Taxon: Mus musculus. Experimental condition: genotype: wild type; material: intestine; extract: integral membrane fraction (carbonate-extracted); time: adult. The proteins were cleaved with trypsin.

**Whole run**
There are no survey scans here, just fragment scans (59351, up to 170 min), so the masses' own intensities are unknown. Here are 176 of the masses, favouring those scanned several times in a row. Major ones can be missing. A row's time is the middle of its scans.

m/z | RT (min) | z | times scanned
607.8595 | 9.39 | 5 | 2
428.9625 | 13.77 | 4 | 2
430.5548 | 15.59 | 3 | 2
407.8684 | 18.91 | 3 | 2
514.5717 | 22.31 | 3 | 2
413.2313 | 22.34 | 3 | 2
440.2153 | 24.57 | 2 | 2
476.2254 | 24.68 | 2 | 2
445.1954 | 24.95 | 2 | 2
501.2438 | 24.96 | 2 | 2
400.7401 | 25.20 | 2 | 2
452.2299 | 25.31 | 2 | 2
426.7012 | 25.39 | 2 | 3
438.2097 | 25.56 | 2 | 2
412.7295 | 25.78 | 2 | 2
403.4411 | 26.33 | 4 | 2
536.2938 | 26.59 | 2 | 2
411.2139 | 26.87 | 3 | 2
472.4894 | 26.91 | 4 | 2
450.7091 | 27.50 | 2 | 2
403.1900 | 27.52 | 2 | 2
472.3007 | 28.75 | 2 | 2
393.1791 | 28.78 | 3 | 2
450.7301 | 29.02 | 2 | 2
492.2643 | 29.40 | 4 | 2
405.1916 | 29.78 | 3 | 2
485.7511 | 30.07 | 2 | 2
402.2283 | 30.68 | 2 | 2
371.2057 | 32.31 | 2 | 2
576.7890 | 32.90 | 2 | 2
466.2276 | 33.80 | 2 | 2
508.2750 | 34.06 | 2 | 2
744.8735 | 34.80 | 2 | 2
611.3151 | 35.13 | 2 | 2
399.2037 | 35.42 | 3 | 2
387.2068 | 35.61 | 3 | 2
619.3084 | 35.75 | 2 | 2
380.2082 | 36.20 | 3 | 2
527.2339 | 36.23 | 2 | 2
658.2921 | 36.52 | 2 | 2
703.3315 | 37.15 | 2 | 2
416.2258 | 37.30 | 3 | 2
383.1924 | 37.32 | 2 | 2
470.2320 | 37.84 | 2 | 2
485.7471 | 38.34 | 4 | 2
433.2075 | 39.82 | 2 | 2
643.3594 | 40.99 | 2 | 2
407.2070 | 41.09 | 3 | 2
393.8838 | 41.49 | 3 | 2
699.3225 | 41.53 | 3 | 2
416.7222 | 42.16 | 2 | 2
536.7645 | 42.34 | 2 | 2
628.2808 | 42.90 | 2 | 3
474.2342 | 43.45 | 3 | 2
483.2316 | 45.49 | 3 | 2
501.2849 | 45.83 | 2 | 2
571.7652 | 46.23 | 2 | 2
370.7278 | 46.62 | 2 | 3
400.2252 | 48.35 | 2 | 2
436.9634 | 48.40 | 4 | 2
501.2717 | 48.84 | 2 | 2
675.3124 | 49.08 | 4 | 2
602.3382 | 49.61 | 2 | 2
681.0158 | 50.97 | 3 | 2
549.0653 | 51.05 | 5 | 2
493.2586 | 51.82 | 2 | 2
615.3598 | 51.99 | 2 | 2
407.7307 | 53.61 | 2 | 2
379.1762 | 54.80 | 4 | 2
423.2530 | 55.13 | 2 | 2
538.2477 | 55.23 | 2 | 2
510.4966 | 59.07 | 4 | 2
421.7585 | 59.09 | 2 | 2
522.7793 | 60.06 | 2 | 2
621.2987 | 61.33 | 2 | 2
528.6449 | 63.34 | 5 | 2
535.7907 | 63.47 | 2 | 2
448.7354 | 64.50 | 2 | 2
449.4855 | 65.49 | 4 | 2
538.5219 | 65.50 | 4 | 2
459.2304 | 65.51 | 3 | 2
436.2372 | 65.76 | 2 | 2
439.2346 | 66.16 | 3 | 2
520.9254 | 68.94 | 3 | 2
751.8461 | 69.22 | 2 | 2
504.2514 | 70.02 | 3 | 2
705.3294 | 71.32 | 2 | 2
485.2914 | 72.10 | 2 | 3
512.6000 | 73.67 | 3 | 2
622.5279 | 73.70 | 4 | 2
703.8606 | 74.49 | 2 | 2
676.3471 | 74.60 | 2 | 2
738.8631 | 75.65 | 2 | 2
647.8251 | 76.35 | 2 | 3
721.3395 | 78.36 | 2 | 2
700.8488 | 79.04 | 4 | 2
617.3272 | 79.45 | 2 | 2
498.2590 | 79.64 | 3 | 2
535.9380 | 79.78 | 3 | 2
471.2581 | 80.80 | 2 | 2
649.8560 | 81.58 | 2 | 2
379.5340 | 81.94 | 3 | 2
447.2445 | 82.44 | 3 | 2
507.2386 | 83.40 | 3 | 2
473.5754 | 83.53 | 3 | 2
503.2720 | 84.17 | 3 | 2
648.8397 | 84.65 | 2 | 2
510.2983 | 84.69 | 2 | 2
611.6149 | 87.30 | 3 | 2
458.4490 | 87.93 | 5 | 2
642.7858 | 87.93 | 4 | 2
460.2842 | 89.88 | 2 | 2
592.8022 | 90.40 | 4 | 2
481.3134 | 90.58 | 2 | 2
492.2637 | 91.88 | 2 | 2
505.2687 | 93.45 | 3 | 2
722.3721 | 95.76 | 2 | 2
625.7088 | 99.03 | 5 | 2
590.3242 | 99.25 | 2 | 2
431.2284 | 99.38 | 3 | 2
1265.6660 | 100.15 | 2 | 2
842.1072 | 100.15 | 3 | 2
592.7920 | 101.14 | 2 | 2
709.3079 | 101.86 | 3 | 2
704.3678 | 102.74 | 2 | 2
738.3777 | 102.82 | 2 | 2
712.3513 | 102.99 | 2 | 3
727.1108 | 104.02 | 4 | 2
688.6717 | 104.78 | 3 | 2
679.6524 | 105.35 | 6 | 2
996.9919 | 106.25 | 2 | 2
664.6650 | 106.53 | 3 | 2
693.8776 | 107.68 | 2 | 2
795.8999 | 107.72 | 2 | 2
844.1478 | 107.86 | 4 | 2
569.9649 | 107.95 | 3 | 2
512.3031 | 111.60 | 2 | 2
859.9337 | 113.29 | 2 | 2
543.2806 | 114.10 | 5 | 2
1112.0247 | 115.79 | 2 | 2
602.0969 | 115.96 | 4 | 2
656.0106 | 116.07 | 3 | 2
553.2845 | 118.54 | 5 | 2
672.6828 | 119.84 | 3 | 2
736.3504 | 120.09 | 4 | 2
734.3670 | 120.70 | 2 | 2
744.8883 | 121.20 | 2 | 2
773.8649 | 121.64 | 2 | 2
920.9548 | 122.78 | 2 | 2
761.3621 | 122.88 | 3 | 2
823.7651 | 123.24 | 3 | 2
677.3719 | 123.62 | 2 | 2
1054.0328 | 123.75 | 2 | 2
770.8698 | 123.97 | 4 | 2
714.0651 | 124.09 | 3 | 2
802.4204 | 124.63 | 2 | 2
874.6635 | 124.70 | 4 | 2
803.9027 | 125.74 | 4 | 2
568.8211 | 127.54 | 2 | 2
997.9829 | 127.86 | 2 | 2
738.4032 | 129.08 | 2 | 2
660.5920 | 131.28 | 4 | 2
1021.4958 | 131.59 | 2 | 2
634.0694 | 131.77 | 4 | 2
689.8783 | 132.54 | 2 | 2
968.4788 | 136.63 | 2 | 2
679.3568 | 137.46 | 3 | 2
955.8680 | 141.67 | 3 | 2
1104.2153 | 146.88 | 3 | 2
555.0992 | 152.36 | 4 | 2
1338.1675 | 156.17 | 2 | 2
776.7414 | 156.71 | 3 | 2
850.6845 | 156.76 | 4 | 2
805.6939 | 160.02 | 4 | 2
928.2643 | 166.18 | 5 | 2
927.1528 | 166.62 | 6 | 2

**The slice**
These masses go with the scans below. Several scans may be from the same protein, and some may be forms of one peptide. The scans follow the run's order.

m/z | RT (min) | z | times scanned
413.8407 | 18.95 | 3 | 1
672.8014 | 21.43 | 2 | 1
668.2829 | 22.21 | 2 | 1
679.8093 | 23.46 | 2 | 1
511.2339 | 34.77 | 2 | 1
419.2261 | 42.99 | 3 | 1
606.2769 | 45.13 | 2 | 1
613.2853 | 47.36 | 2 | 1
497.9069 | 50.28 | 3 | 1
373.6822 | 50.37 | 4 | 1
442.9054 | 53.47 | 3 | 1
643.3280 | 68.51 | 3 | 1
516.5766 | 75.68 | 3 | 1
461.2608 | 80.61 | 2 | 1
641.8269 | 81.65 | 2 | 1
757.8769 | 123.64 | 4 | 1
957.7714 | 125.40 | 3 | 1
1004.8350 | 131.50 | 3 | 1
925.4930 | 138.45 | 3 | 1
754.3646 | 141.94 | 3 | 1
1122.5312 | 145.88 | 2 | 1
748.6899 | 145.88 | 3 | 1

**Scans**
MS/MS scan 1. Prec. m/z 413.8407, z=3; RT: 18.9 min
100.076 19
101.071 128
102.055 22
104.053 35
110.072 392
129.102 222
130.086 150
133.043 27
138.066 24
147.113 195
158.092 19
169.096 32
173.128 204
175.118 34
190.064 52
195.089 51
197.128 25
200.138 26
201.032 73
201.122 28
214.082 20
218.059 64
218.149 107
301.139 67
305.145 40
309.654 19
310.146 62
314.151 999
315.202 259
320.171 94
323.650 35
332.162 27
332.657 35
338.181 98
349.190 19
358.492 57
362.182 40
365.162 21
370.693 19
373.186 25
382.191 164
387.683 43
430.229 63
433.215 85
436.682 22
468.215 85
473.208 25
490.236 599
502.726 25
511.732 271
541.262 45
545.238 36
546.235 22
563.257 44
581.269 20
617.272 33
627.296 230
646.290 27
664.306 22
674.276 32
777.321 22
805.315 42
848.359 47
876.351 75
Interpreted peaks:
* 147.113 = y_1 +K
* 218.149 = y_2 +A
* 349.190 = y_3 +M
* 382.191 = y_6^2+ +ERE
* 468.215 = y_8^2+ +GD
* 511.732 = y_9^2+ +S
* 218.059 = b_2 +GC(+57.02)
* 129.102 = y_1-18
* 130.086 = y_1-17
* 200.138 = y_2-18
* 201.122 = y_2-17
* 332.162 = y_3-17
* 373.186 = y_6-18^2+
* 502.726 = y_9-18^2+
* 190.064 = a_2
* 546.235 = internal EREM
* 102.055 = immonium E
* 104.053 = immonium M
* 133.043 = immonium C(cam)
Proposed peptides:
  GC(+57.02)SGDEREMAK [near certain, 99%]
Protein: Villin-1 (Vil1, Q62468)

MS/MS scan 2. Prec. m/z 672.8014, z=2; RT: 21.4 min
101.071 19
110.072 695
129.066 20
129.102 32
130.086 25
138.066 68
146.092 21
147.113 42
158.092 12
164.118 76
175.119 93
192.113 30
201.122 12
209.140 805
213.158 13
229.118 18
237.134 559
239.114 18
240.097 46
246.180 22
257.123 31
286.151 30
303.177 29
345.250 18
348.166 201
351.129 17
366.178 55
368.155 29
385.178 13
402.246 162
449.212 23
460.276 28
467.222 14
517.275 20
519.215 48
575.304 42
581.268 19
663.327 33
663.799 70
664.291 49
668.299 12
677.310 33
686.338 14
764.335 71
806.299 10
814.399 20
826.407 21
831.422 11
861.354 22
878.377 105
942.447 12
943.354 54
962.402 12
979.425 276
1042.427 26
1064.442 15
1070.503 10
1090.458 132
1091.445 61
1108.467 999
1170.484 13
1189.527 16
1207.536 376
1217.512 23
Interpreted peaks:
* 175.119 = y_1 +R
* 303.177 = y_2 +Q
* 402.246 = y_3 +V
* 517.275 = y_4 +D
* 677.310 = y_5 +C(+57.02)
* 764.335 = y_6 +S
* 878.377 = y_7 +N
* 979.425 = y_8 +T
* 1108.467 = y_9 +E
* 1207.536 = y_10 +V
* 237.134 = b_2 +HV
* 366.178 = b_3 +E
* 467.222 = b_4 +T
* 581.268 = b_5 +N
* 668.299 = b_6 +S
* 943.354 = b_8 +C(+57.02)D
* 1042.427 = b_9 +V
* 1170.484 = b_10 +Q
* 158.092 = y_1-17
* 286.151 = y_2-17
* 861.354 = y_7-17
* 962.402 = y_8-17
* 1090.458 = y_9-18
* 1091.445 = y_9-17
* 1189.527 = y_10-18
* 348.166 = b_3-18
* 449.212 = b_4-18
* 209.140 = a_2
* 663.799 = precursor-18^2+
* 664.291 = precursor-17^2+
* 201.122 = internal VE-28
* 229.118 = internal VE
* 101.071 = immonium Q
* 110.072 = immonium H
Proposed peptides:
  HVETNSC(+57.02)DVQR [near certain, 99%]
Protein: Villin-1 (Vil1, Q62468)

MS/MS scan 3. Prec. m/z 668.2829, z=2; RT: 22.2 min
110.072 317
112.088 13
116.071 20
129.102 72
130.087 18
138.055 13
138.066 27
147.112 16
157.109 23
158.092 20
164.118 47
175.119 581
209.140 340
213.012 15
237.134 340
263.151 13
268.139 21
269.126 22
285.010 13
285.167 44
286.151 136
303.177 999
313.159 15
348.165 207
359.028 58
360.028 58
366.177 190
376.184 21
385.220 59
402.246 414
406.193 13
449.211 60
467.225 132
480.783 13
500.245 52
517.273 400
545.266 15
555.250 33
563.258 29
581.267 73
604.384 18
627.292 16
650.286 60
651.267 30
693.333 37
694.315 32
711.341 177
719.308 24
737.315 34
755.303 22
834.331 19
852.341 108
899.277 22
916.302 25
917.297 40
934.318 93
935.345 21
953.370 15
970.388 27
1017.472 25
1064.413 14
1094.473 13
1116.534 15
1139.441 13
Relative to scan 2, the neutral mass is about 9.04 Da lighter. The peaks in common include scan 2's b_2, b_3, b_4, b_5, y_1, y_2, y_3 and y_4. Moved by the same mass: that scan's b_8 to 934.318, y_6 to 755.303, y_8 to 970.388.
Interpreted peaks:
* 175.119 = y_1 +R
* 303.177 = y_2 +Q
* 402.246 = y_3 +V
* 517.273 = y_4 +D
* 755.303 = y_6 +SC(+47.98)
* 970.388 = y_8 +TN
* 237.134 = b_2 +HV
* 366.177 = b_3 +E
* 467.225 = b_4 +T
* 581.267 = b_5 +N
* 934.318 = b_8 +SC(+47.98)D
* 157.109 = y_1-18
* 158.092 = y_1-17
* 285.167 = y_2-18
* 286.151 = y_2-17
* 385.220 = y_3-17
* 500.245 = y_4-17
* 953.370 = y_8-17
* 348.165 = b_3-18
* 449.211 = b_4-18
* 563.258 = b_5-18
* 650.286 = b_6-18
* 651.267 = b_6-17
* 916.302 = b_8-18
* 917.297 = b_8-17
* 209.140 = a_2
* 110.072 = immonium H
* 112.088 = immonium R-17
Proposed peptides:
  HVETNSC(+47.98)DVQR [very likely, 90%]
Protein: Villin-1 (Vil1, Q62468)

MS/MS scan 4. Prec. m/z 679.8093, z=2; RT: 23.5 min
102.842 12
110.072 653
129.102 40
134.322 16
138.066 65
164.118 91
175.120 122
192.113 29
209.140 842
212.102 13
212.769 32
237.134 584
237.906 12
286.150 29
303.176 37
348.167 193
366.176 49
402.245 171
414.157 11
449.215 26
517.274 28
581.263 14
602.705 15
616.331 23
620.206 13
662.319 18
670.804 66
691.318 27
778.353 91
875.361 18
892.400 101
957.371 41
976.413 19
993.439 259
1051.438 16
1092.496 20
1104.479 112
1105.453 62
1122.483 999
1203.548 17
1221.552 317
Against scan 2, this peptide measures about 14.02 Da heavier. The peaks in common include scan 2's b_2, b_3, b_5, y_1, y_2, y_3 and y_4. Moved by the same mass: scan 2's b_8 to 957.371, y_5 to 691.318, y_6 to 778.353, y_7 to 892.400, y_8 to 993.439.
Interpreted peaks:
* 175.120 = y_1 +R
* 303.176 = y_2 +Q
* 402.245 = y_3 +V
* 517.274 = y_4 +D
* 691.318 = y_5 +C(+71.04)
* 778.353 = y_6 +S
* 892.400 = y_7 +N
* 993.439 = y_8 +T
* 1122.483 = y_9 +E
* 1221.552 = y_10 +V
* 237.134 = b_2 +HV
* 366.176 = b_3 +E
* 581.263 = b_5 +TN
* 957.371 = b_8 +SC(+71.04)D
* 286.150 = y_2-17
* 875.361 = y_7-17
* 976.413 = y_8-17
* 1104.479 = y_9-18
* 1105.453 = y_9-17
* 1203.548 = y_10-18
* 348.167 = b_3-18
* 449.215 = b_4-18
* 209.140 = a_2
* 670.804 = precursor-18^2+
* 110.072 = immonium H
Proposed peptides:
  HVETNSC(+71.04)DVQR [very likely, 90%]
Protein: Villin-1 (Vil1, Q62468)

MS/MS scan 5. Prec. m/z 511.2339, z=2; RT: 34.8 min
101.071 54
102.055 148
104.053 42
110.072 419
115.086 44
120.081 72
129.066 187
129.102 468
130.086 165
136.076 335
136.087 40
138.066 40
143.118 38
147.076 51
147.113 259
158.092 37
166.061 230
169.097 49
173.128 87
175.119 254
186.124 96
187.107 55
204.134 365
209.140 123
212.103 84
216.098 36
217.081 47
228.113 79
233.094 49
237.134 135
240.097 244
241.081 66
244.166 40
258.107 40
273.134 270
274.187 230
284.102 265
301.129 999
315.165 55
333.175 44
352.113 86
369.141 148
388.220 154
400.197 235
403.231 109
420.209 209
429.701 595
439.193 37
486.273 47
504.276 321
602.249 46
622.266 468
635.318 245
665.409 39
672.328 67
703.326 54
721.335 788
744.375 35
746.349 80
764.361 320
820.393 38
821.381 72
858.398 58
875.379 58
Interpreted peaks:
* 147.113 = y_1 +K
* 204.134 = y_2 +G
* 333.175 = y_3 +E
* 420.209 = y_4 +S
* 622.266 = y_6 +SD
* 721.335 = y_7 +V
* 858.398 = y_8 +H
* 429.701 = y_8^2+
* 301.129 = b_2 +YH
* 400.197 = b_3 +V
* 129.102 = y_1-18
* 130.086 = y_1-17
* 186.124 = y_2-18
* 187.107 = y_2-17
* 315.165 = y_3-18
* 703.326 = y_7-18
* 273.134 = a_2
* 209.140 = internal HV-28
* 217.081 = internal SE
* 237.134 = internal HV
* 439.193 = internal HVSD
* 102.055 = immonium E
* 110.072 = immonium H
* 136.076 = immonium Y
Proposed peptides:
  YHVSDSEGK [near certain, 99%]
Protein: Villin-1 (Vil1, Q62468)

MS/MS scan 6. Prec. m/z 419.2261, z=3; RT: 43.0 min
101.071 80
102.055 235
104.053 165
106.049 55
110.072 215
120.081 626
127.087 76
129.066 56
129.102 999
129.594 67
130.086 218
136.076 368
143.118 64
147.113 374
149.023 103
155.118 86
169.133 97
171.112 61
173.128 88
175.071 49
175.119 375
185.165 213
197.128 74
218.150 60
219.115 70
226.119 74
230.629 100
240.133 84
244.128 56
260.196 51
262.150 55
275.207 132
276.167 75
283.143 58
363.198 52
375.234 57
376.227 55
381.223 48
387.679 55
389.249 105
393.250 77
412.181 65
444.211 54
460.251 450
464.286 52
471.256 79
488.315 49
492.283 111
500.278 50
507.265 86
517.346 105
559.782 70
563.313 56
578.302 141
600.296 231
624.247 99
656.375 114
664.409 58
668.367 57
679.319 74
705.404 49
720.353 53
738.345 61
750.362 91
Interpreted peaks:
* 175.119 = y_1 +R
* 276.167 = y_2 +T
* 363.198 = y_3 +S
* 460.251 = y_4 +P
* 230.629 = y_4^2+
* 656.375 = y_6 +PV
* 244.128 = b_2 +KN(+0.98)
* 471.256 = b_4 +NL
* 600.296 = b_5 +E
* 226.119 = b_2-18
* 102.055 = immonium E
Proposed peptides:
  KN(+0.98)NLEPVPSTR [likely, 65%]
  KNN(+0.98)LEPVPSTR [long shot, 35%]
The site of the modification is ambiguous.
Protein: Villin-1 (Vil1, Q62468)

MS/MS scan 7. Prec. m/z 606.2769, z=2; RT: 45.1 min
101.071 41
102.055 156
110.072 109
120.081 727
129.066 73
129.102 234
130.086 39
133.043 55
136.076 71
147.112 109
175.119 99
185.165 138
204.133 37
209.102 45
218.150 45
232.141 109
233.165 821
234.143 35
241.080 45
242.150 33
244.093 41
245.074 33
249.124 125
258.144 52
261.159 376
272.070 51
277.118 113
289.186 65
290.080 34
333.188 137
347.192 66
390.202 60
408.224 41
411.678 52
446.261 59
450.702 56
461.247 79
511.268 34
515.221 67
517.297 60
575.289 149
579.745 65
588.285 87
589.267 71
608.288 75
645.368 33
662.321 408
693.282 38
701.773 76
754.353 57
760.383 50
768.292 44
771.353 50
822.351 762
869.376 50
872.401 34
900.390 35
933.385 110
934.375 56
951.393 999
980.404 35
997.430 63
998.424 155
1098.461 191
Interpreted peaks:
* 175.119 = y_1 +R
* 232.141 = y_2 +G
* 333.188 = y_3 +T
* 461.247 = y_4 +Q
* 575.289 = y_5 +N
* 662.321 = y_6 +S
* 822.351 = y_7 +C(+57.02)
* 411.678 = y_7^2+
* 951.393 = y_8 +E
* 1098.461 = y_9 +F
* 261.159 = b_2 +LF
* 390.202 = b_3 +E
* 980.404 = b_8
* 933.385 = y_8-18
* 934.375 = y_8-17
* 233.165 = a_2
* 249.124 = internal FE-28
* 272.070 = internal EC(+57.02)-18
* 277.118 = internal FE
* 290.080 = internal EC(+57.02)
* 101.071 = immonium Q
* 102.055 = immonium E
* 120.081 = immonium F
* 133.043 = immonium C(cam)
Proposed peptides:
  LFEC(+57.02)SNQTGR [near certain, 99%]
Protein: Villin-1 (Vil1, Q62468)
Likely interfering peptide: GRQEHYEEEEDEEDGAAVAEK (4+), giving y_1 147.112, y_3 347.192, y_4 446.261, y_5 517.297, b_5 608.288, y_8 760.383, b_6 771.353, b_7 900.390

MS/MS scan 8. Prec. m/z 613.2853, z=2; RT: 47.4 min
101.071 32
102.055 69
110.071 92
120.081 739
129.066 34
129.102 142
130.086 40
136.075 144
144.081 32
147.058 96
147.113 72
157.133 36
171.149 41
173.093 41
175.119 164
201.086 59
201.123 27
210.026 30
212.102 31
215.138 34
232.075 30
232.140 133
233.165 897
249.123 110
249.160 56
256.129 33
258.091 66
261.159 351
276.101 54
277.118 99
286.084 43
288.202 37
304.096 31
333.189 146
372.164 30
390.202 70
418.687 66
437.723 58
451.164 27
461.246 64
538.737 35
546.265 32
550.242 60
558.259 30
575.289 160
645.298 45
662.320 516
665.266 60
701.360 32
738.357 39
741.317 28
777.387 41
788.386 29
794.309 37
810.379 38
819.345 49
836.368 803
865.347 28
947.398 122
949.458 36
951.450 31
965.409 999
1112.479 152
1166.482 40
Relative to scan 7, the neutral mass is about 14.02 Da heavier. Shared peaks include scan 7's b_2, b_3, y_1, y_2, y_3, y_4, y_5 and y_6. Shifted by that mass, divided by the ion's charge: scan 7's y_7 to 836.368, y_7^2+ to 418.687, y_8 to 965.409, y_9 to 1112.479.
Interpreted peaks:
* 175.119 = y_1 +R
* 232.140 = y_2 +G
* 333.189 = y_3 +T
* 461.246 = y_4 +Q
* 575.289 = y_5 +N
* 662.320 = y_6 +S
* 836.368 = y_7 +C(+71.04)
* 418.687 = y_7^2+
* 965.409 = y_8 +E
* 1112.479 = y_9 +F
* 261.159 = b_2 +LF
* 390.202 = b_3 +E
* 558.259 = y_5-17
* 645.298 = y_6-17
* 819.345 = y_7-17
* 947.398 = y_8-18
* 233.165 = a_2
* 249.123 = internal FE-28
* 276.101 = internal EC(+71.04)-28
* 277.118 = internal FE
* 286.084 = internal EC(+71.04)-18
* 304.096 = internal EC(+71.04)
* 451.164 = internal FEC(+71.04)
* 101.071 = immonium Q
* 102.055 = immonium E
* 120.081 = immonium F
Proposed peptides:
  LFEC(+71.04)SNQTGR [very likely, 90%]
Protein: Villin-1 (Vil1, Q62468)

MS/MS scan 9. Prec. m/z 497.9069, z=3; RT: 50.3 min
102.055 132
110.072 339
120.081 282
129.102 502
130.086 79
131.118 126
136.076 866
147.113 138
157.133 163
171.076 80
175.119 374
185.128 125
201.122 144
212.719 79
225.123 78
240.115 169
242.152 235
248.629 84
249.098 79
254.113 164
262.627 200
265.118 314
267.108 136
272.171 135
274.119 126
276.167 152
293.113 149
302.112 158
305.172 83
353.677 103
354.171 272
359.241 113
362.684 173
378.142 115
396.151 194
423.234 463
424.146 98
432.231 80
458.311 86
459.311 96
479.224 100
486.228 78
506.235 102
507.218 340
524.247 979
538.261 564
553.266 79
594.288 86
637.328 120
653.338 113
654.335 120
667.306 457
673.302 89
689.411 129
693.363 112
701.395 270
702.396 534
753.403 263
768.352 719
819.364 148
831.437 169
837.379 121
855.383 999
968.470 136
Interpreted peaks:
* 175.119 = y_1 +R
* 276.167 = y_2 +T
* 423.234 = y_3 +F
* 538.261 = y_4 +D
* 667.306 = y_5 +E
* 768.352 = y_6 +T
* 855.383 = y_7 +S
* 968.470 = y_8 +L
* 553.266 = y_9^2+ +H
* 524.247 = b_4
* 262.627 = b_4^2+
* 637.328 = b_5 +L
* 362.684 = b_6^2+ +S
* 837.379 = y_7-18
* 673.302 = y_11-18^2+
* 506.235 = b_4-18
* 507.218 = b_4-17
* 254.113 = b_4-17^2+
* 353.677 = b_6-18^2+
* 354.171 = b_6-17^2+
* 201.122 = internal LS
* 249.098 = internal EH-18
* 267.108 = internal EH
* 378.142 = internal EEH-18
* 396.151 = internal EEH
* 102.055 = immonium E
* 110.072 = immonium H
* 120.081 = immonium F
Proposed peptides:
  KEEHLSTEDFTR [near certain, 99%]
Protein: Villin-1 (Vil1, Q62468)

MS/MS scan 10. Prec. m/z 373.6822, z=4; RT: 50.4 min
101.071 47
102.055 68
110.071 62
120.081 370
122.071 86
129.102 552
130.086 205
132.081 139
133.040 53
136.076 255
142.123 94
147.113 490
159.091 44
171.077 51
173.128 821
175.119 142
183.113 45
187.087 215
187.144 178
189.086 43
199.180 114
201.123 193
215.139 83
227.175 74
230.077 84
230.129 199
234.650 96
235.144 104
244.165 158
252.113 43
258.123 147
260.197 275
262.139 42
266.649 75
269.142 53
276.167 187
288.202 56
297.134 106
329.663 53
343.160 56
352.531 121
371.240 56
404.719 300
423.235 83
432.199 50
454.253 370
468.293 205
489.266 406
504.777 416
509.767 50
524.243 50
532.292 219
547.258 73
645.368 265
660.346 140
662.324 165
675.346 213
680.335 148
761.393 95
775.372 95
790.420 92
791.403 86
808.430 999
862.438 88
Interpreted peaks: none
Proposed peptides: unassigned

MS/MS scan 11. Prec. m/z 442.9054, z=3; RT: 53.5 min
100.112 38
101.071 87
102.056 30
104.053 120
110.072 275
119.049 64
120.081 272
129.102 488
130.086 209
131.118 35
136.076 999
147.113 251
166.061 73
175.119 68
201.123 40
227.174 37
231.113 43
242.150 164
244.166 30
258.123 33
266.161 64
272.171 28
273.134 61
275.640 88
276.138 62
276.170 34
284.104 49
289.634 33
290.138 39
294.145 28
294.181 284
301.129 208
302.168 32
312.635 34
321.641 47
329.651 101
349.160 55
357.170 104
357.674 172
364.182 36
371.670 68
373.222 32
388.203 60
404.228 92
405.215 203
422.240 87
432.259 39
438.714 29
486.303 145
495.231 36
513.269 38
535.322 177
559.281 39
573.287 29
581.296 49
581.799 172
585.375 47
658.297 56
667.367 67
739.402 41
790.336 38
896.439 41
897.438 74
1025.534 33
Interpreted peaks:
* 175.119 = y_1 +R
* 272.171 = y_2 +P
* 373.222 = y_3 +T
* 486.303 = y_4 +I
* 585.375 = y_5 +V
* 242.150 = b_2 +LQ
* 101.071 = immonium Q
* 102.056 = immonium E
Proposed peptides:
  LQEENQVITPR [very likely, 90%]
Protein: Villin-1 (Vil1, Q62468)

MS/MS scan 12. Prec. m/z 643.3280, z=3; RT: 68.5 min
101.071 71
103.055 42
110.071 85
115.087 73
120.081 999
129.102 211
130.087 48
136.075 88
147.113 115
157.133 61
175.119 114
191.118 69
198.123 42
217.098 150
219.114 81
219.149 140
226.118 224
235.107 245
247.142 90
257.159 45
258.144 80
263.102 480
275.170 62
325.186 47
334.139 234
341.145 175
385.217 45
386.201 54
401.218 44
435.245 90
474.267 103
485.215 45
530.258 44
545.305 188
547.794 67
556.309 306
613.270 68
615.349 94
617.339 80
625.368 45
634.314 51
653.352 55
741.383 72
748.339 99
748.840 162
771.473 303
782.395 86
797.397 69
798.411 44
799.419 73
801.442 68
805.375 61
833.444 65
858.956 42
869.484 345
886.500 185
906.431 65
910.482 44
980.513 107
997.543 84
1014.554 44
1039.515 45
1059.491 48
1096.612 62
Interpreted peaks:
* 147.113 = y_1 +K
* 275.170 = y_2 +Q
* 474.267 = y_4 +AQ
* 545.305 = y_5 +A
* 869.484 = y_8 +PQV
* 435.245 = y_8^2+
* 997.543 = y_9 +Q
* 1096.612 = y_10 +V
* 617.339 = y_11^2+ +H
* 741.383 = y_13^2+ +TM(+15.99)
* 833.444 = y_15^2+ +AL
* 263.102 = b_2 +FD
* 334.139 = b_3 +A
* 1059.491 = b_9
* 129.102 = y_1-18
* 130.087 = y_1-17
* 257.159 = y_2-18
* 258.144 = y_2-17
* 385.217 = y_3-18
* 386.201 = y_3-17
* 980.513 = y_9-17
* 801.442 = y_15-64^2+
* 235.107 = a_2
* 198.123 = internal QP-28
* 226.118 = internal QP
* 325.186 = internal VQP
* 485.215 = internal TM(+15.99)HV
* 101.071 = immonium Q
* 110.071 = immonium H
* 120.081 = immonium F
Proposed peptides:
  FDALTM(+15.99)HVQPQVAAQQK [near certain, 99%]
Protein: Villin-1 (Vil1, Q62468)

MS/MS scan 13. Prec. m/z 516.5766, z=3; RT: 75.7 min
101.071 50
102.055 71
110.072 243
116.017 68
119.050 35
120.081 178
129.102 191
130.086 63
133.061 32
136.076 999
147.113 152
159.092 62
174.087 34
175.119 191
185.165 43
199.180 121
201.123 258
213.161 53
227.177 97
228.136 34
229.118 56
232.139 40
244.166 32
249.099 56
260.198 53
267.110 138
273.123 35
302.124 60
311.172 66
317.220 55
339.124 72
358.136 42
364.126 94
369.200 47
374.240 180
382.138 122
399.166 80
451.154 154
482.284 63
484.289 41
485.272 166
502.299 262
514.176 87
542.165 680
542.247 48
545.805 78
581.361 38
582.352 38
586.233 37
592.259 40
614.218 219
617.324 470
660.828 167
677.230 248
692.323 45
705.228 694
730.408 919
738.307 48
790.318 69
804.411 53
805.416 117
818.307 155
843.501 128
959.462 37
Interpreted peaks:
* 147.113 = y_1 +K
* 260.198 = y_2 +L
* 317.220 = y_3 +G
* 374.240 = y_4 +G
* 502.299 = y_5 +Q
* 617.324 = y_6 +D
* 730.408 = y_7 +L
* 843.501 = y_8 +I
* 267.110 = b_2 +HE
* 382.138 = b_3 +D
* 542.165 = b_4 +C(+57.02)
* 705.228 = b_5 +Y
* 818.307 = b_6 +I
* 129.102 = y_1-18
* 130.086 = y_1-17
* 485.272 = y_5-17
* 249.099 = b_2-18
* 364.126 = b_3-18
* 514.176 = a_4
* 790.318 = a_6
* 199.180 = internal IL-28
* 201.123 = internal LD-28
* 227.177 = internal IL
* 228.136 = internal GGL
* 229.118 = internal LD
* 358.136 = internal DQGG
* 101.071 = immonium Q
* 102.055 = immonium E
* 110.072 = immonium H
* 136.076 = immonium Y
Proposed peptides:
  HEDC(+57.02)YILDQGGLK [near certain, 99%]
Protein: Villin-1 (Vil1, Q62468)

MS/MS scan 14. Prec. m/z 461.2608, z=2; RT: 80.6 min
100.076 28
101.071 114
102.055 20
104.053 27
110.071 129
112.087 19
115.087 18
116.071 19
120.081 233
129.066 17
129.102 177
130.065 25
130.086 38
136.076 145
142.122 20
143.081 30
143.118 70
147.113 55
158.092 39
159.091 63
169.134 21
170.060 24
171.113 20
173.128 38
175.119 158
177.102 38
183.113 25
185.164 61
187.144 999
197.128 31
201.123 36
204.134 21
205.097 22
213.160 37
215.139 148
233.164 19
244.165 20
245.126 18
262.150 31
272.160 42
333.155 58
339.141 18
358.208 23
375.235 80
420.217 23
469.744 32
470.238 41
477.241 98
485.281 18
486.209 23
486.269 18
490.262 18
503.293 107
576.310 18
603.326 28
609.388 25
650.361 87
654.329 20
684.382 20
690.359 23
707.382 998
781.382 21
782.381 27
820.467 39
Interpreted peaks:
* 175.119 = y_1 +R
* 262.150 = y_2 +S
* 375.235 = y_3 +L
* 707.382 = y_6 +QGF
* 820.467 = y_7 +L
* 215.139 = b_2 +TL
* 158.092 = y_1-17
* 245.126 = y_2-17
* 358.208 = y_3-17
* 690.359 = y_6-17
* 197.128 = b_2-18
* 187.144 = a_2
* 173.128 = internal LS-28
* 177.102 = internal GF-28
* 183.113 = internal LS-18
* 201.123 = internal LS
* 205.097 = internal GF
* 333.155 = internal QGF
* 101.071 = immonium Q
* 112.087 = immonium R-17
* 120.081 = immonium F
Proposed peptides:
  TLQGFLSR [toss-up, 55%]
  TLGQFLSR [long shot, 25%]
These differ by one swap of neighbours.
Protein: Three prime repair exonuclease 2 (Trex2, Q9R1A9), if the peptide is right

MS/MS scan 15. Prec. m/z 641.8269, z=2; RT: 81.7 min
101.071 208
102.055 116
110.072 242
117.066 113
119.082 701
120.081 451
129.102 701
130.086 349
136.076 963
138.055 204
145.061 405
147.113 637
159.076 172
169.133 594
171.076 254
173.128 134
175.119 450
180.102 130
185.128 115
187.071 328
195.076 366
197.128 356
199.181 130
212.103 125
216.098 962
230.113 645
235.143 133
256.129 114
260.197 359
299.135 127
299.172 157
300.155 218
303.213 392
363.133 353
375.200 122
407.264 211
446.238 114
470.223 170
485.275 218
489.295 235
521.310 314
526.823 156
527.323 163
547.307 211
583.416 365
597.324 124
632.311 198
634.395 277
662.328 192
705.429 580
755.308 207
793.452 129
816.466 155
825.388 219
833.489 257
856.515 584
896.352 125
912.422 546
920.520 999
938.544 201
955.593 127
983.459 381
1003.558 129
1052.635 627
Interpreted peaks:
* 147.113 = y_1 +K
* 260.197 = y_2 +I
* 407.264 = y_3 +F
* 521.310 = y_4 +N
* 634.395 = y_5 +L
* 705.429 = y_6 +A
* 833.489 = y_7 +Q
* 920.520 = y_8 +S
* 145.061 = b_2 +SG
* 216.098 = b_3 +A
* 363.133 = b_4 +M(+15.99)
* 129.102 = y_1-18
* 130.086 = y_1-17
* 816.466 = y_7-17
* 1003.558 = y_9-64
* 299.135 = b_4-64
* 117.066 = a_2
* 299.172 = internal ALN
* 375.200 = internal LNF
* 446.238 = internal ALNF
* 101.071 = immonium Q
* 120.081 = immonium F
Proposed peptides:
  SGAM(+15.99)SQALNFIK [near certain, 99%]
Protein: Villin-1 (Vil1, Q62468)

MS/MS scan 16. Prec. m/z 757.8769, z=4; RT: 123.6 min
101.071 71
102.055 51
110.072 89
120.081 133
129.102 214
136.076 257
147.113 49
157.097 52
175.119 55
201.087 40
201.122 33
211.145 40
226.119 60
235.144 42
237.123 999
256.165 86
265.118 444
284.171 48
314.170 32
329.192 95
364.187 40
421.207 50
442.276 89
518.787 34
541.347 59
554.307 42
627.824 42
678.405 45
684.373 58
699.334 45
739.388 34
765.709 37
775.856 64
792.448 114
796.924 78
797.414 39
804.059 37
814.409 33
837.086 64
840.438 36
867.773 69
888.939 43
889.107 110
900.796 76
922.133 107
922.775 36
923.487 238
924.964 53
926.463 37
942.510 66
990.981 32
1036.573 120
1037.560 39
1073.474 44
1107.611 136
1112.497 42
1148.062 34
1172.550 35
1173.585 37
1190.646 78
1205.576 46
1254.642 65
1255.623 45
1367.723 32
Interpreted peaks:
* 175.119 = y_1 +R
* 329.192 = y_3 +GP
* 442.276 = y_4 +L
* 541.347 = y_5 +V
* 678.405 = y_6 +H
* 792.448 = y_7 +N
* 923.487 = y_8 +M
* 1036.573 = y_9 +I
* 518.787 = y_9^2+
* 1107.611 = y_10 +A
* 554.307 = y_10^2+
* 1254.642 = y_11 +M(+15.99)
* 627.824 = y_11^2+
* 1367.723 = y_12 +L
* 684.373 = y_12^2+
* 796.924 = y_14^2+ +PQ
* 840.438 = y_15^2+ +S
* 926.463 = y_17^2+ +GD
* 990.981 = y_18^2+ +E
* 1148.062 = y_21^2+ +GEK
* 765.709 = y_21^3+
* 1205.576 = y_22^2+ +D
* 804.059 = y_22^3+
* 837.086 = y_23^3+ +V
* 889.107 = y_25^3+ +GV
* 922.133 = y_26^3+ +V
* 265.118 = b_2 +TY
* 364.187 = b_3 +V
* 421.207 = b_4 +G
* 1190.646 = y_11-64
* 888.939 = y_16-18^2+
* 1173.585 = y_22-64^2+
* 237.123 = a_2
* 129.102 = internal VG-28
* 157.097 = internal VG
* 226.119 = internal PQ
* 256.165 = internal VGV
* 314.170 = internal VVD
* 101.071 = immonium Q
* 102.055 = immonium E
* 110.072 = immonium H
* 136.076 = immonium Y
Proposed peptides:
  TYVGVVDGEKEGDSPQLM(+15.99)AIMNHVLGPR [near certain, 99%]
Protein: Villin-1 (Vil1, Q62468)

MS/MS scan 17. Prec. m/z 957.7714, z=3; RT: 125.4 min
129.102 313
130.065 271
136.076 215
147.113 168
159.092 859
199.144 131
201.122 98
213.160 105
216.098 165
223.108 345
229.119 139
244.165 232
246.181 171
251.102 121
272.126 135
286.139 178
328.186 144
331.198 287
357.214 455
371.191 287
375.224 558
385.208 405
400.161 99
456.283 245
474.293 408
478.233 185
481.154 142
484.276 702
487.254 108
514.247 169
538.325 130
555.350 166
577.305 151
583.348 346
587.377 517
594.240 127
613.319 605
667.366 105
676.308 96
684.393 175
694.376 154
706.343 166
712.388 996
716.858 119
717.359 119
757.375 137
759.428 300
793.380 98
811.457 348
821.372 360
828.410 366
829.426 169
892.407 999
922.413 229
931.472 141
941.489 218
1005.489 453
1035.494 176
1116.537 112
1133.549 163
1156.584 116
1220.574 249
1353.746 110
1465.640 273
Interpreted peaks:
* 147.113 = y_1 +K
* 244.165 = y_2 +P
* 331.198 = y_3 +S
* 478.233 = y_4 +M(+15.99)
* 577.305 = y_5 +V
* 706.343 = y_6 +E
* 821.372 = y_7 +D
* 892.407 = y_8 +A
* 1005.489 = y_9 +I
* 1133.549 = y_10 +Q
* 1220.574 = y_11 +S
* 251.102 = b_2 +SY
* 481.154 = b_4 +DD
* 594.240 = b_5 +L
* 793.380 = b_7 +KA
* 922.413 = b_8 +E
* 1035.494 = b_9 +L
* 1465.640 = b_14
* 129.102 = y_1-18
* 757.375 = y_7-64
* 828.410 = y_8-64
* 941.489 = y_9-64
* 1156.584 = y_11-64
* 223.108 = a_2
* 357.214 = internal DLK
* 371.191 = internal AELG
* 136.076 = immonium Y
* 159.092 = immonium W
Proposed peptides:
  SYDDLKAELGNSGDWSQIADEVM(+15.99)SPK [near certain, 99%]
Protein: Villin-1 (Vil1, Q62468)

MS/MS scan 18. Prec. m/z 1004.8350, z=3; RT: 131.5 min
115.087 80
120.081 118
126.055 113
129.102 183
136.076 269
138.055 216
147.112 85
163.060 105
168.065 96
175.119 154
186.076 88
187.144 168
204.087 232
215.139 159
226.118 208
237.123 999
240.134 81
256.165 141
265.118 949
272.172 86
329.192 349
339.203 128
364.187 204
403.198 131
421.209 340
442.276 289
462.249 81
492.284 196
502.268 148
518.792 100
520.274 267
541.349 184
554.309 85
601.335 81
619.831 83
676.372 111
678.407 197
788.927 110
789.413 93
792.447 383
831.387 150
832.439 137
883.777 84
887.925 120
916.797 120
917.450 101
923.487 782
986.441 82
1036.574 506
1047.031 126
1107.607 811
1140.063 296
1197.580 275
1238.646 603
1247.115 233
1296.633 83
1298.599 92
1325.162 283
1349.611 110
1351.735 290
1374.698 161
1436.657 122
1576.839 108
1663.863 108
Against scan 16, the neutral mass is about 16.00 Da lighter. The peaks in common include that scan's y_5, y_6, y_7, y_8, y_9, y_9^2+, y_10 and y_10^2+. Shifted by that mass, divided by the ion's charge: scan 16's y_11 to 1238.646, y_11^2+ to 619.831, y_12 to 1351.735, y_12^2+ to 676.372, y_14^2+ to 788.927.
Interpreted peaks:
* 175.119 = y_1 +R
* 272.172 = y_2 +P
* 329.192 = y_3 +G
* 442.276 = y_4 +L
* 541.349 = y_5 +V
* 678.407 = y_6 +H
* 792.447 = y_7 +N
* 923.487 = y_8 +M
* 462.249 = y_8^2+
* 1036.574 = y_9 +I
* 518.792 = y_9^2+
* 1107.607 = y_10 +A
* 554.309 = y_10^2+
* 1238.646 = y_11 +M
* 619.831 = y_11^2+
* 1351.735 = y_12 +L
* 676.372 = y_12^2+
* 1576.839 = y_14 +PQ
* 788.927 = y_14^2+
* 1663.863 = y_15 +S
* 832.439 = y_15^2+
* 1047.031 = y_19^2+
* 1140.063 = y_21^2+ +GE
* 1197.580 = y_22^2+ +D
* 1247.115 = y_23^2+ +V
* 1296.633 = y_24^2+ +V
* 1325.162 = y_25^2+ +G
* 883.777 = y_25^3+
* 1374.698 = y_26^2+ +V
* 916.797 = y_26^3+
* 265.118 = b_2 +TY
* 364.187 = b_3 +V
* 421.209 = b_4 +G
* 520.274 = b_5 +V
* 1349.611 = b_13
* 1436.657 = b_14 +S
* 831.387 = b_16^2+ +PQ
* 887.925 = b_17^2+ +L
* 403.198 = b_4-18
* 502.268 = b_5-18
* 601.335 = b_6-18
* 237.123 = a_2
* 492.284 = a_5
* 226.118 = internal PQ
* 256.165 = internal VGV
* 339.203 = internal PQL
* 136.076 = immonium Y
Proposed peptides:
  TYVGVVDGEKEGDSPQLMAIMNHVLGPR [near certain, 99%]
Protein: Villin-1 (Vil1, Q62468)

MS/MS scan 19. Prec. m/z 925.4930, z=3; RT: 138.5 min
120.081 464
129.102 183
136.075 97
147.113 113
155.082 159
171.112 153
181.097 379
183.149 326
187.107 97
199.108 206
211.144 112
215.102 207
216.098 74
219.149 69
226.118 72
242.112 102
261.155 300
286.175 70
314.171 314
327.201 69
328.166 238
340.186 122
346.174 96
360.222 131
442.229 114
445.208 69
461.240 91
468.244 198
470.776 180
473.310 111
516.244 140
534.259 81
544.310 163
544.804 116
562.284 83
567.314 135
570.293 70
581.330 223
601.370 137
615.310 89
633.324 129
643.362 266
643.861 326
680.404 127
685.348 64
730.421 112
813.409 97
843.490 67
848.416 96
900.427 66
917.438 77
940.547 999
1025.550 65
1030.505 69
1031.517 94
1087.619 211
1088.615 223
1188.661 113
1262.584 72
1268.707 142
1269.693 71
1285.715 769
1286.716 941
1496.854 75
Interpreted peaks:
* 147.113 = y_1 +K
* 261.155 = y_2 +N
* 360.222 = y_3 +V
* 473.310 = y_4 +L
* 601.370 = y_5 +Q
* 843.490 = y_7 +LE
* 940.547 = y_8 +P
* 470.776 = y_8^2+
* 1087.619 = y_9 +F
* 544.310 = y_9^2+
* 1188.661 = y_10 +T
* 1285.715 = y_11 +P
* 643.362 = y_11^2+
* 215.102 = b_2 +VD
* 314.171 = b_3 +V
* 461.240 = b_4 +F
* 562.284 = b_5 +T
* 633.324 = b_6 +A
* 848.416 = b_8 +NT
* 129.102 = y_1-18
* 615.310 = b_6-18
* 917.438 = b_9-18
* 1262.584 = b_13-17
* 187.107 = a_2
* 286.175 = a_3
* 155.082 = internal GP
* 171.112 = internal PT-28
* 181.097 = internal PT-18
* 183.149 = internal PL-28
* 199.108 = internal PT
* 211.144 = internal PL
* 216.098 = internal NT
* 242.112 = internal SGP
* 327.201 = internal LVN
* 328.166 = internal PTF-18
* 340.186 = internal PLE
* 346.174 = internal PTF
* 468.244 = internal PLEQ
* 581.330 = internal PLEQL
* 120.081 = immonium F
* 643.861 = y_11^2+ isotope
* 1088.615 = y_9 isotope
* 1286.716 = y_11 isotope
Proposed peptides:
  VDVFTANTSLSSGPLPTFPLEQLVNK [near certain, 99%]
Protein: Villin-1 (Vil1, Q62468)

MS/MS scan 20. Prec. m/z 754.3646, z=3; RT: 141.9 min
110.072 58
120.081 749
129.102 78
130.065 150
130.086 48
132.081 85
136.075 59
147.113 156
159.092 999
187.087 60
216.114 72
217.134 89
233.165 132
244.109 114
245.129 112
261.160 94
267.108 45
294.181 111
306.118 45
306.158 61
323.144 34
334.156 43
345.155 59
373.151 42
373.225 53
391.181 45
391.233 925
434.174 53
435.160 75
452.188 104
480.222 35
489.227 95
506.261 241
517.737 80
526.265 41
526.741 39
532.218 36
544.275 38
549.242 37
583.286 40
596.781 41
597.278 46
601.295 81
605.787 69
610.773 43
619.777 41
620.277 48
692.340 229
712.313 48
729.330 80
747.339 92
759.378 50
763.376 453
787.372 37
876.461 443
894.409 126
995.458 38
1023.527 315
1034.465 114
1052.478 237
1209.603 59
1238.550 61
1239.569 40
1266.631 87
Interpreted peaks:
* 147.113 = y_1 +K
* 294.181 = y_2 +F
* 391.233 = y_3 +P
* 506.261 = y_4 +D
* 692.340 = y_5 +W
* 763.376 = y_6 +A
* 876.461 = y_7 +L
* 1023.527 = y_8 +F
* 1209.603 = y_9 +W
* 1266.631 = y_10 +G
* 323.144 = b_3 +QGH
* 452.188 = b_4 +E
* 549.242 = b_5 +P
* 747.339 = b_7 +PT
* 894.409 = b_8 +F
* 995.458 = b_9 +T
* 1052.478 = b_10 +G
* 526.741 = b_10^2+
* 1238.550 = b_11 +W
* 619.777 = b_11^2+
* 129.102 = y_1-18
* 130.086 = y_1-17
* 373.225 = y_3-18
* 306.118 = b_3-17
* 434.174 = b_4-18
* 435.160 = b_4-17
* 532.218 = b_5-17
* 729.330 = b_7-18
* 1034.465 = b_10-18
* 517.737 = b_10-18^2+
* 610.773 = b_11-18^2+
* 216.114 = internal GW-28
* 217.134 = internal PF-28
* 233.165 = internal FL-28
* 244.109 = internal GW
* 245.129 = internal PF
* 261.160 = internal FL
* 267.108 = internal HE
* 306.158 = internal WF-28
* 334.156 = internal WF
* 345.155 = internal TGW
* 373.151 = internal AWD
* 544.275 = internal PPTFT
* 601.295 = internal PPTFTG
* 110.072 = immonium H
* 120.081 = immonium F
* 159.092 = immonium W
* 620.277 = b_11^2+ isotope
Proposed peptides:
  QGHEPPTFTGWFLAWDPFK [near certain, 99%]
Protein: Villin-1 (Vil1, Q62468)

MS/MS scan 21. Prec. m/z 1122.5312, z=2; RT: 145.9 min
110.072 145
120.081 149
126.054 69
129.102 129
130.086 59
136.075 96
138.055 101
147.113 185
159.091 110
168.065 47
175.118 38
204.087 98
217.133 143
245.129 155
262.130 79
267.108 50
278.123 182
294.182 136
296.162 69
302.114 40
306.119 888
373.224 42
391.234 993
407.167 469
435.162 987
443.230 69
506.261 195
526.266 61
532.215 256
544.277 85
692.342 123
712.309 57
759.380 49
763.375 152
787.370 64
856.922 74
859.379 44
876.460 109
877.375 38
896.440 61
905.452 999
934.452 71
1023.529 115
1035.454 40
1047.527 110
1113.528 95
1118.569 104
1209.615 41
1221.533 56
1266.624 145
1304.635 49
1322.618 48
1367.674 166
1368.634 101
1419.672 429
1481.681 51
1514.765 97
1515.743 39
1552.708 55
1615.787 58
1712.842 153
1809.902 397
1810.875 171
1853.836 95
Compared with scan 20, this peptide measures about 17.02 Da lighter. The peaks in common include that scan's y_3, y_4, y_5, y_6, y_7, y_8, y_9 and y_10. Moved by the same mass: scan 20's b_3 to 306.119, b_4 to 435.162, b_5 to 532.215, b_8 to 877.375, b_10 to 1035.454.
Interpreted peaks:
* 147.113 = y_1 +K
* 294.182 = y_2 +F
* 391.234 = y_3 +P
* 506.261 = y_4 +D
* 692.342 = y_5 +W
* 763.375 = y_6 +A
* 876.460 = y_7 +L
* 1023.529 = y_8 +F
* 1209.615 = y_9 +W
* 1266.624 = y_10 +G
* 1367.674 = y_11 +T
* 1514.765 = y_12 +F
* 1615.787 = y_13 +T
* 1712.842 = y_14 +P
* 856.922 = y_14^2+
* 1809.902 = y_15 +P
* 905.452 = y_15^2+
* 306.119 = b_3 +(-17.03)-QGH
* 435.162 = b_4 +E
* 532.215 = b_5 +P
* 877.375 = b_8 +PTF
* 1035.454 = b_10 +TG
* 1221.533 = b_11 +W
* 1481.681 = b_13 +FL
* 1552.708 = b_14 +A
* 1853.836 = b_16 +WD
* 129.102 = y_1-18
* 130.086 = y_1-17
* 373.224 = y_3-18
* 896.440 = y_15-18^2+
* 712.309 = b_7-18
* 859.379 = b_8-18
* 278.123 = a_3
* 407.167 = a_4
* 1113.528 = precursor-18^2+
* 217.133 = internal PF-28
* 245.129 = internal PF
* 267.108 = internal HE
* 296.162 = internal PPT
* 302.114 = internal WD
* 443.230 = internal PPTF
* 544.277 = internal PPTFT
* 110.072 = immonium H
* 120.081 = immonium F
* 159.091 = immonium W
Proposed peptides:
  (-17.03)-QGHEPPTFTGWFLAWDPFK [near certain, 99%]
Protein: Villin-1 (Vil1, Q62468)

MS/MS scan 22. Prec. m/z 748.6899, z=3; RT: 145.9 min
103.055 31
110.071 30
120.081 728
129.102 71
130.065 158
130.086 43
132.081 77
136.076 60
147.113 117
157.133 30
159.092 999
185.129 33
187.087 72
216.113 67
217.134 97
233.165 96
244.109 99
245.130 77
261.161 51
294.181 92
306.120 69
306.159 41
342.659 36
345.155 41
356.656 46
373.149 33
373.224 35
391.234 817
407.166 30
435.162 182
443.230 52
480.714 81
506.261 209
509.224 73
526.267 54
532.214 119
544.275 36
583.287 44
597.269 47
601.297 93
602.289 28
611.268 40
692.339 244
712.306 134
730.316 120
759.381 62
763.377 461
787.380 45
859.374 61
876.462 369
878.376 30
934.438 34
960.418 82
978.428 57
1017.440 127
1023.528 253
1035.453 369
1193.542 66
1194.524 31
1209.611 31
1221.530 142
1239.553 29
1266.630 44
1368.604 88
Same neutral mass as scan 21, at another charge and at about the same time. Recurring here: scan 21's y_3, y_4, y_5, y_6, y_7, y_8, y_9 and y_10.
Interpreted peaks:
* 147.113 = y_1 +K
* 294.181 = y_2 +F
* 391.234 = y_3 +P
* 506.261 = y_4 +D
* 692.339 = y_5 +W
* 763.377 = y_6 +A
* 876.462 = y_7 +L
* 1023.528 = y_8 +F
* 1209.611 = y_9 +W
* 1266.630 = y_10 +G
* 306.120 = b_3 +(-17.03)-QGH
* 435.162 = b_4 +E
* 532.214 = b_5 +P
* 730.316 = b_7 +PT
* 978.428 = b_9 +FT
* 1035.453 = b_10 +G
* 1221.530 = b_11 +W
* 611.268 = b_11^2+
* 1368.604 = b_12 +F
* 129.102 = y_1-18
* 130.086 = y_1-17
* 373.224 = y_3-18
* 712.306 = b_7-18
* 356.656 = b_7-18^2+
* 859.374 = b_8-18
* 960.418 = b_9-18
* 480.714 = b_9-18^2+
* 1017.440 = b_10-18
* 509.224 = b_10-18^2+
* 407.166 = a_4
* 1193.542 = a_11
* 157.133 = internal LA-28
* 185.129 = internal LA
* 216.113 = internal GW-28
* 217.134 = internal PF-28
* 233.165 = internal FL-28
* 244.109 = internal GW
* 245.130 = internal PF
* 261.161 = internal FL
* 345.155 = internal TGW
* 373.149 = internal AWD
* 443.230 = internal PPTF
* 544.275 = internal PPTFT
* 601.297 = internal PPTFTG
* 110.071 = immonium H
* 120.081 = immonium F
* 159.092 = immonium W
Proposed peptides:
  (-17.03)-QGHEPPTFTGWFLAWDPFK [near certain, 99%]
Protein: Villin-1 (Vil1, Q62468)

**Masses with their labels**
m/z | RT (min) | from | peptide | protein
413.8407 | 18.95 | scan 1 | GC(+57.02)SGDEREMAK | Vil1
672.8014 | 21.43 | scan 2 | HVETNSC(+57.02)DVQR | Vil1
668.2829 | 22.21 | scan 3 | HVETNSC(+47.98)DVQR | Vil1
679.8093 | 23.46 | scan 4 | HVETNSC(+71.04)DVQR | Vil1
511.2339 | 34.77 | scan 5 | YHVSDSEGK | Vil1
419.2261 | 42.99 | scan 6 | KN(+0.98)NLEPVPSTR (site uncertain) | Vil1
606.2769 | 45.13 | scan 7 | LFEC(+57.02)SNQTGR | Vil1
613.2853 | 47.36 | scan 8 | LFEC(+71.04)SNQTGR | Vil1
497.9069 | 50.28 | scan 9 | KEEHLSTEDFTR | Vil1
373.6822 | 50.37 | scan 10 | not assigned | -
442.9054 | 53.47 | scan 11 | LQEENQVITPR | Vil1
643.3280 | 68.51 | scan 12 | FDALTM(+15.99)HVQPQVAAQQK | Vil1
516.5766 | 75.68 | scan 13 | HEDC(+57.02)YILDQGGLK | Vil1
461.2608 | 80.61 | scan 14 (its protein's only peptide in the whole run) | TLQGFLSR (uncertain) | Trex2, if the peptide is right (rests on one peptide)
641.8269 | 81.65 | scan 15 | SGAM(+15.99)SQALNFIK | Vil1
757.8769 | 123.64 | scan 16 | TYVGVVDGEKEGDSPQLM(+15.99)AIMNHVLGPR | Vil1
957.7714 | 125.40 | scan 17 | SYDDLKAELGNSGDWSQIADEVM(+15.99)SPK | Vil1
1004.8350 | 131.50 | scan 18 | TYVGVVDGEKEGDSPQLMAIMNHVLGPR | Vil1
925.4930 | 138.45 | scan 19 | VDVFTANTSLSSGPLPTFPLEQLVNK | Vil1
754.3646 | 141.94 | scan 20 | QGHEPPTFTGWFLAWDPFK | Vil1
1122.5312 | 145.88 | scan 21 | (-17.03)-QGHEPPTFTGWFLAWDPFK | Vil1
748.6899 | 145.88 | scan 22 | (-17.03)-QGHEPPTFTGWFLAWDPFK | Vil1

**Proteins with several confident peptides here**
- Scans 1, 2, 3, 4, 5, 6, 7, 8, 9, 11, 12, 13, 15, 16, 17, 18, 19, 20, 21 and 22: 14 peptides of Villin-1 (Vil1, Q62468). These scans cover residues 128-138, 206-233, 256-264, 282-294, 309-320, 375-391, 506-516, 561-571, 610-630, 700-718, 724-775 and 789-800 of its 827 residues.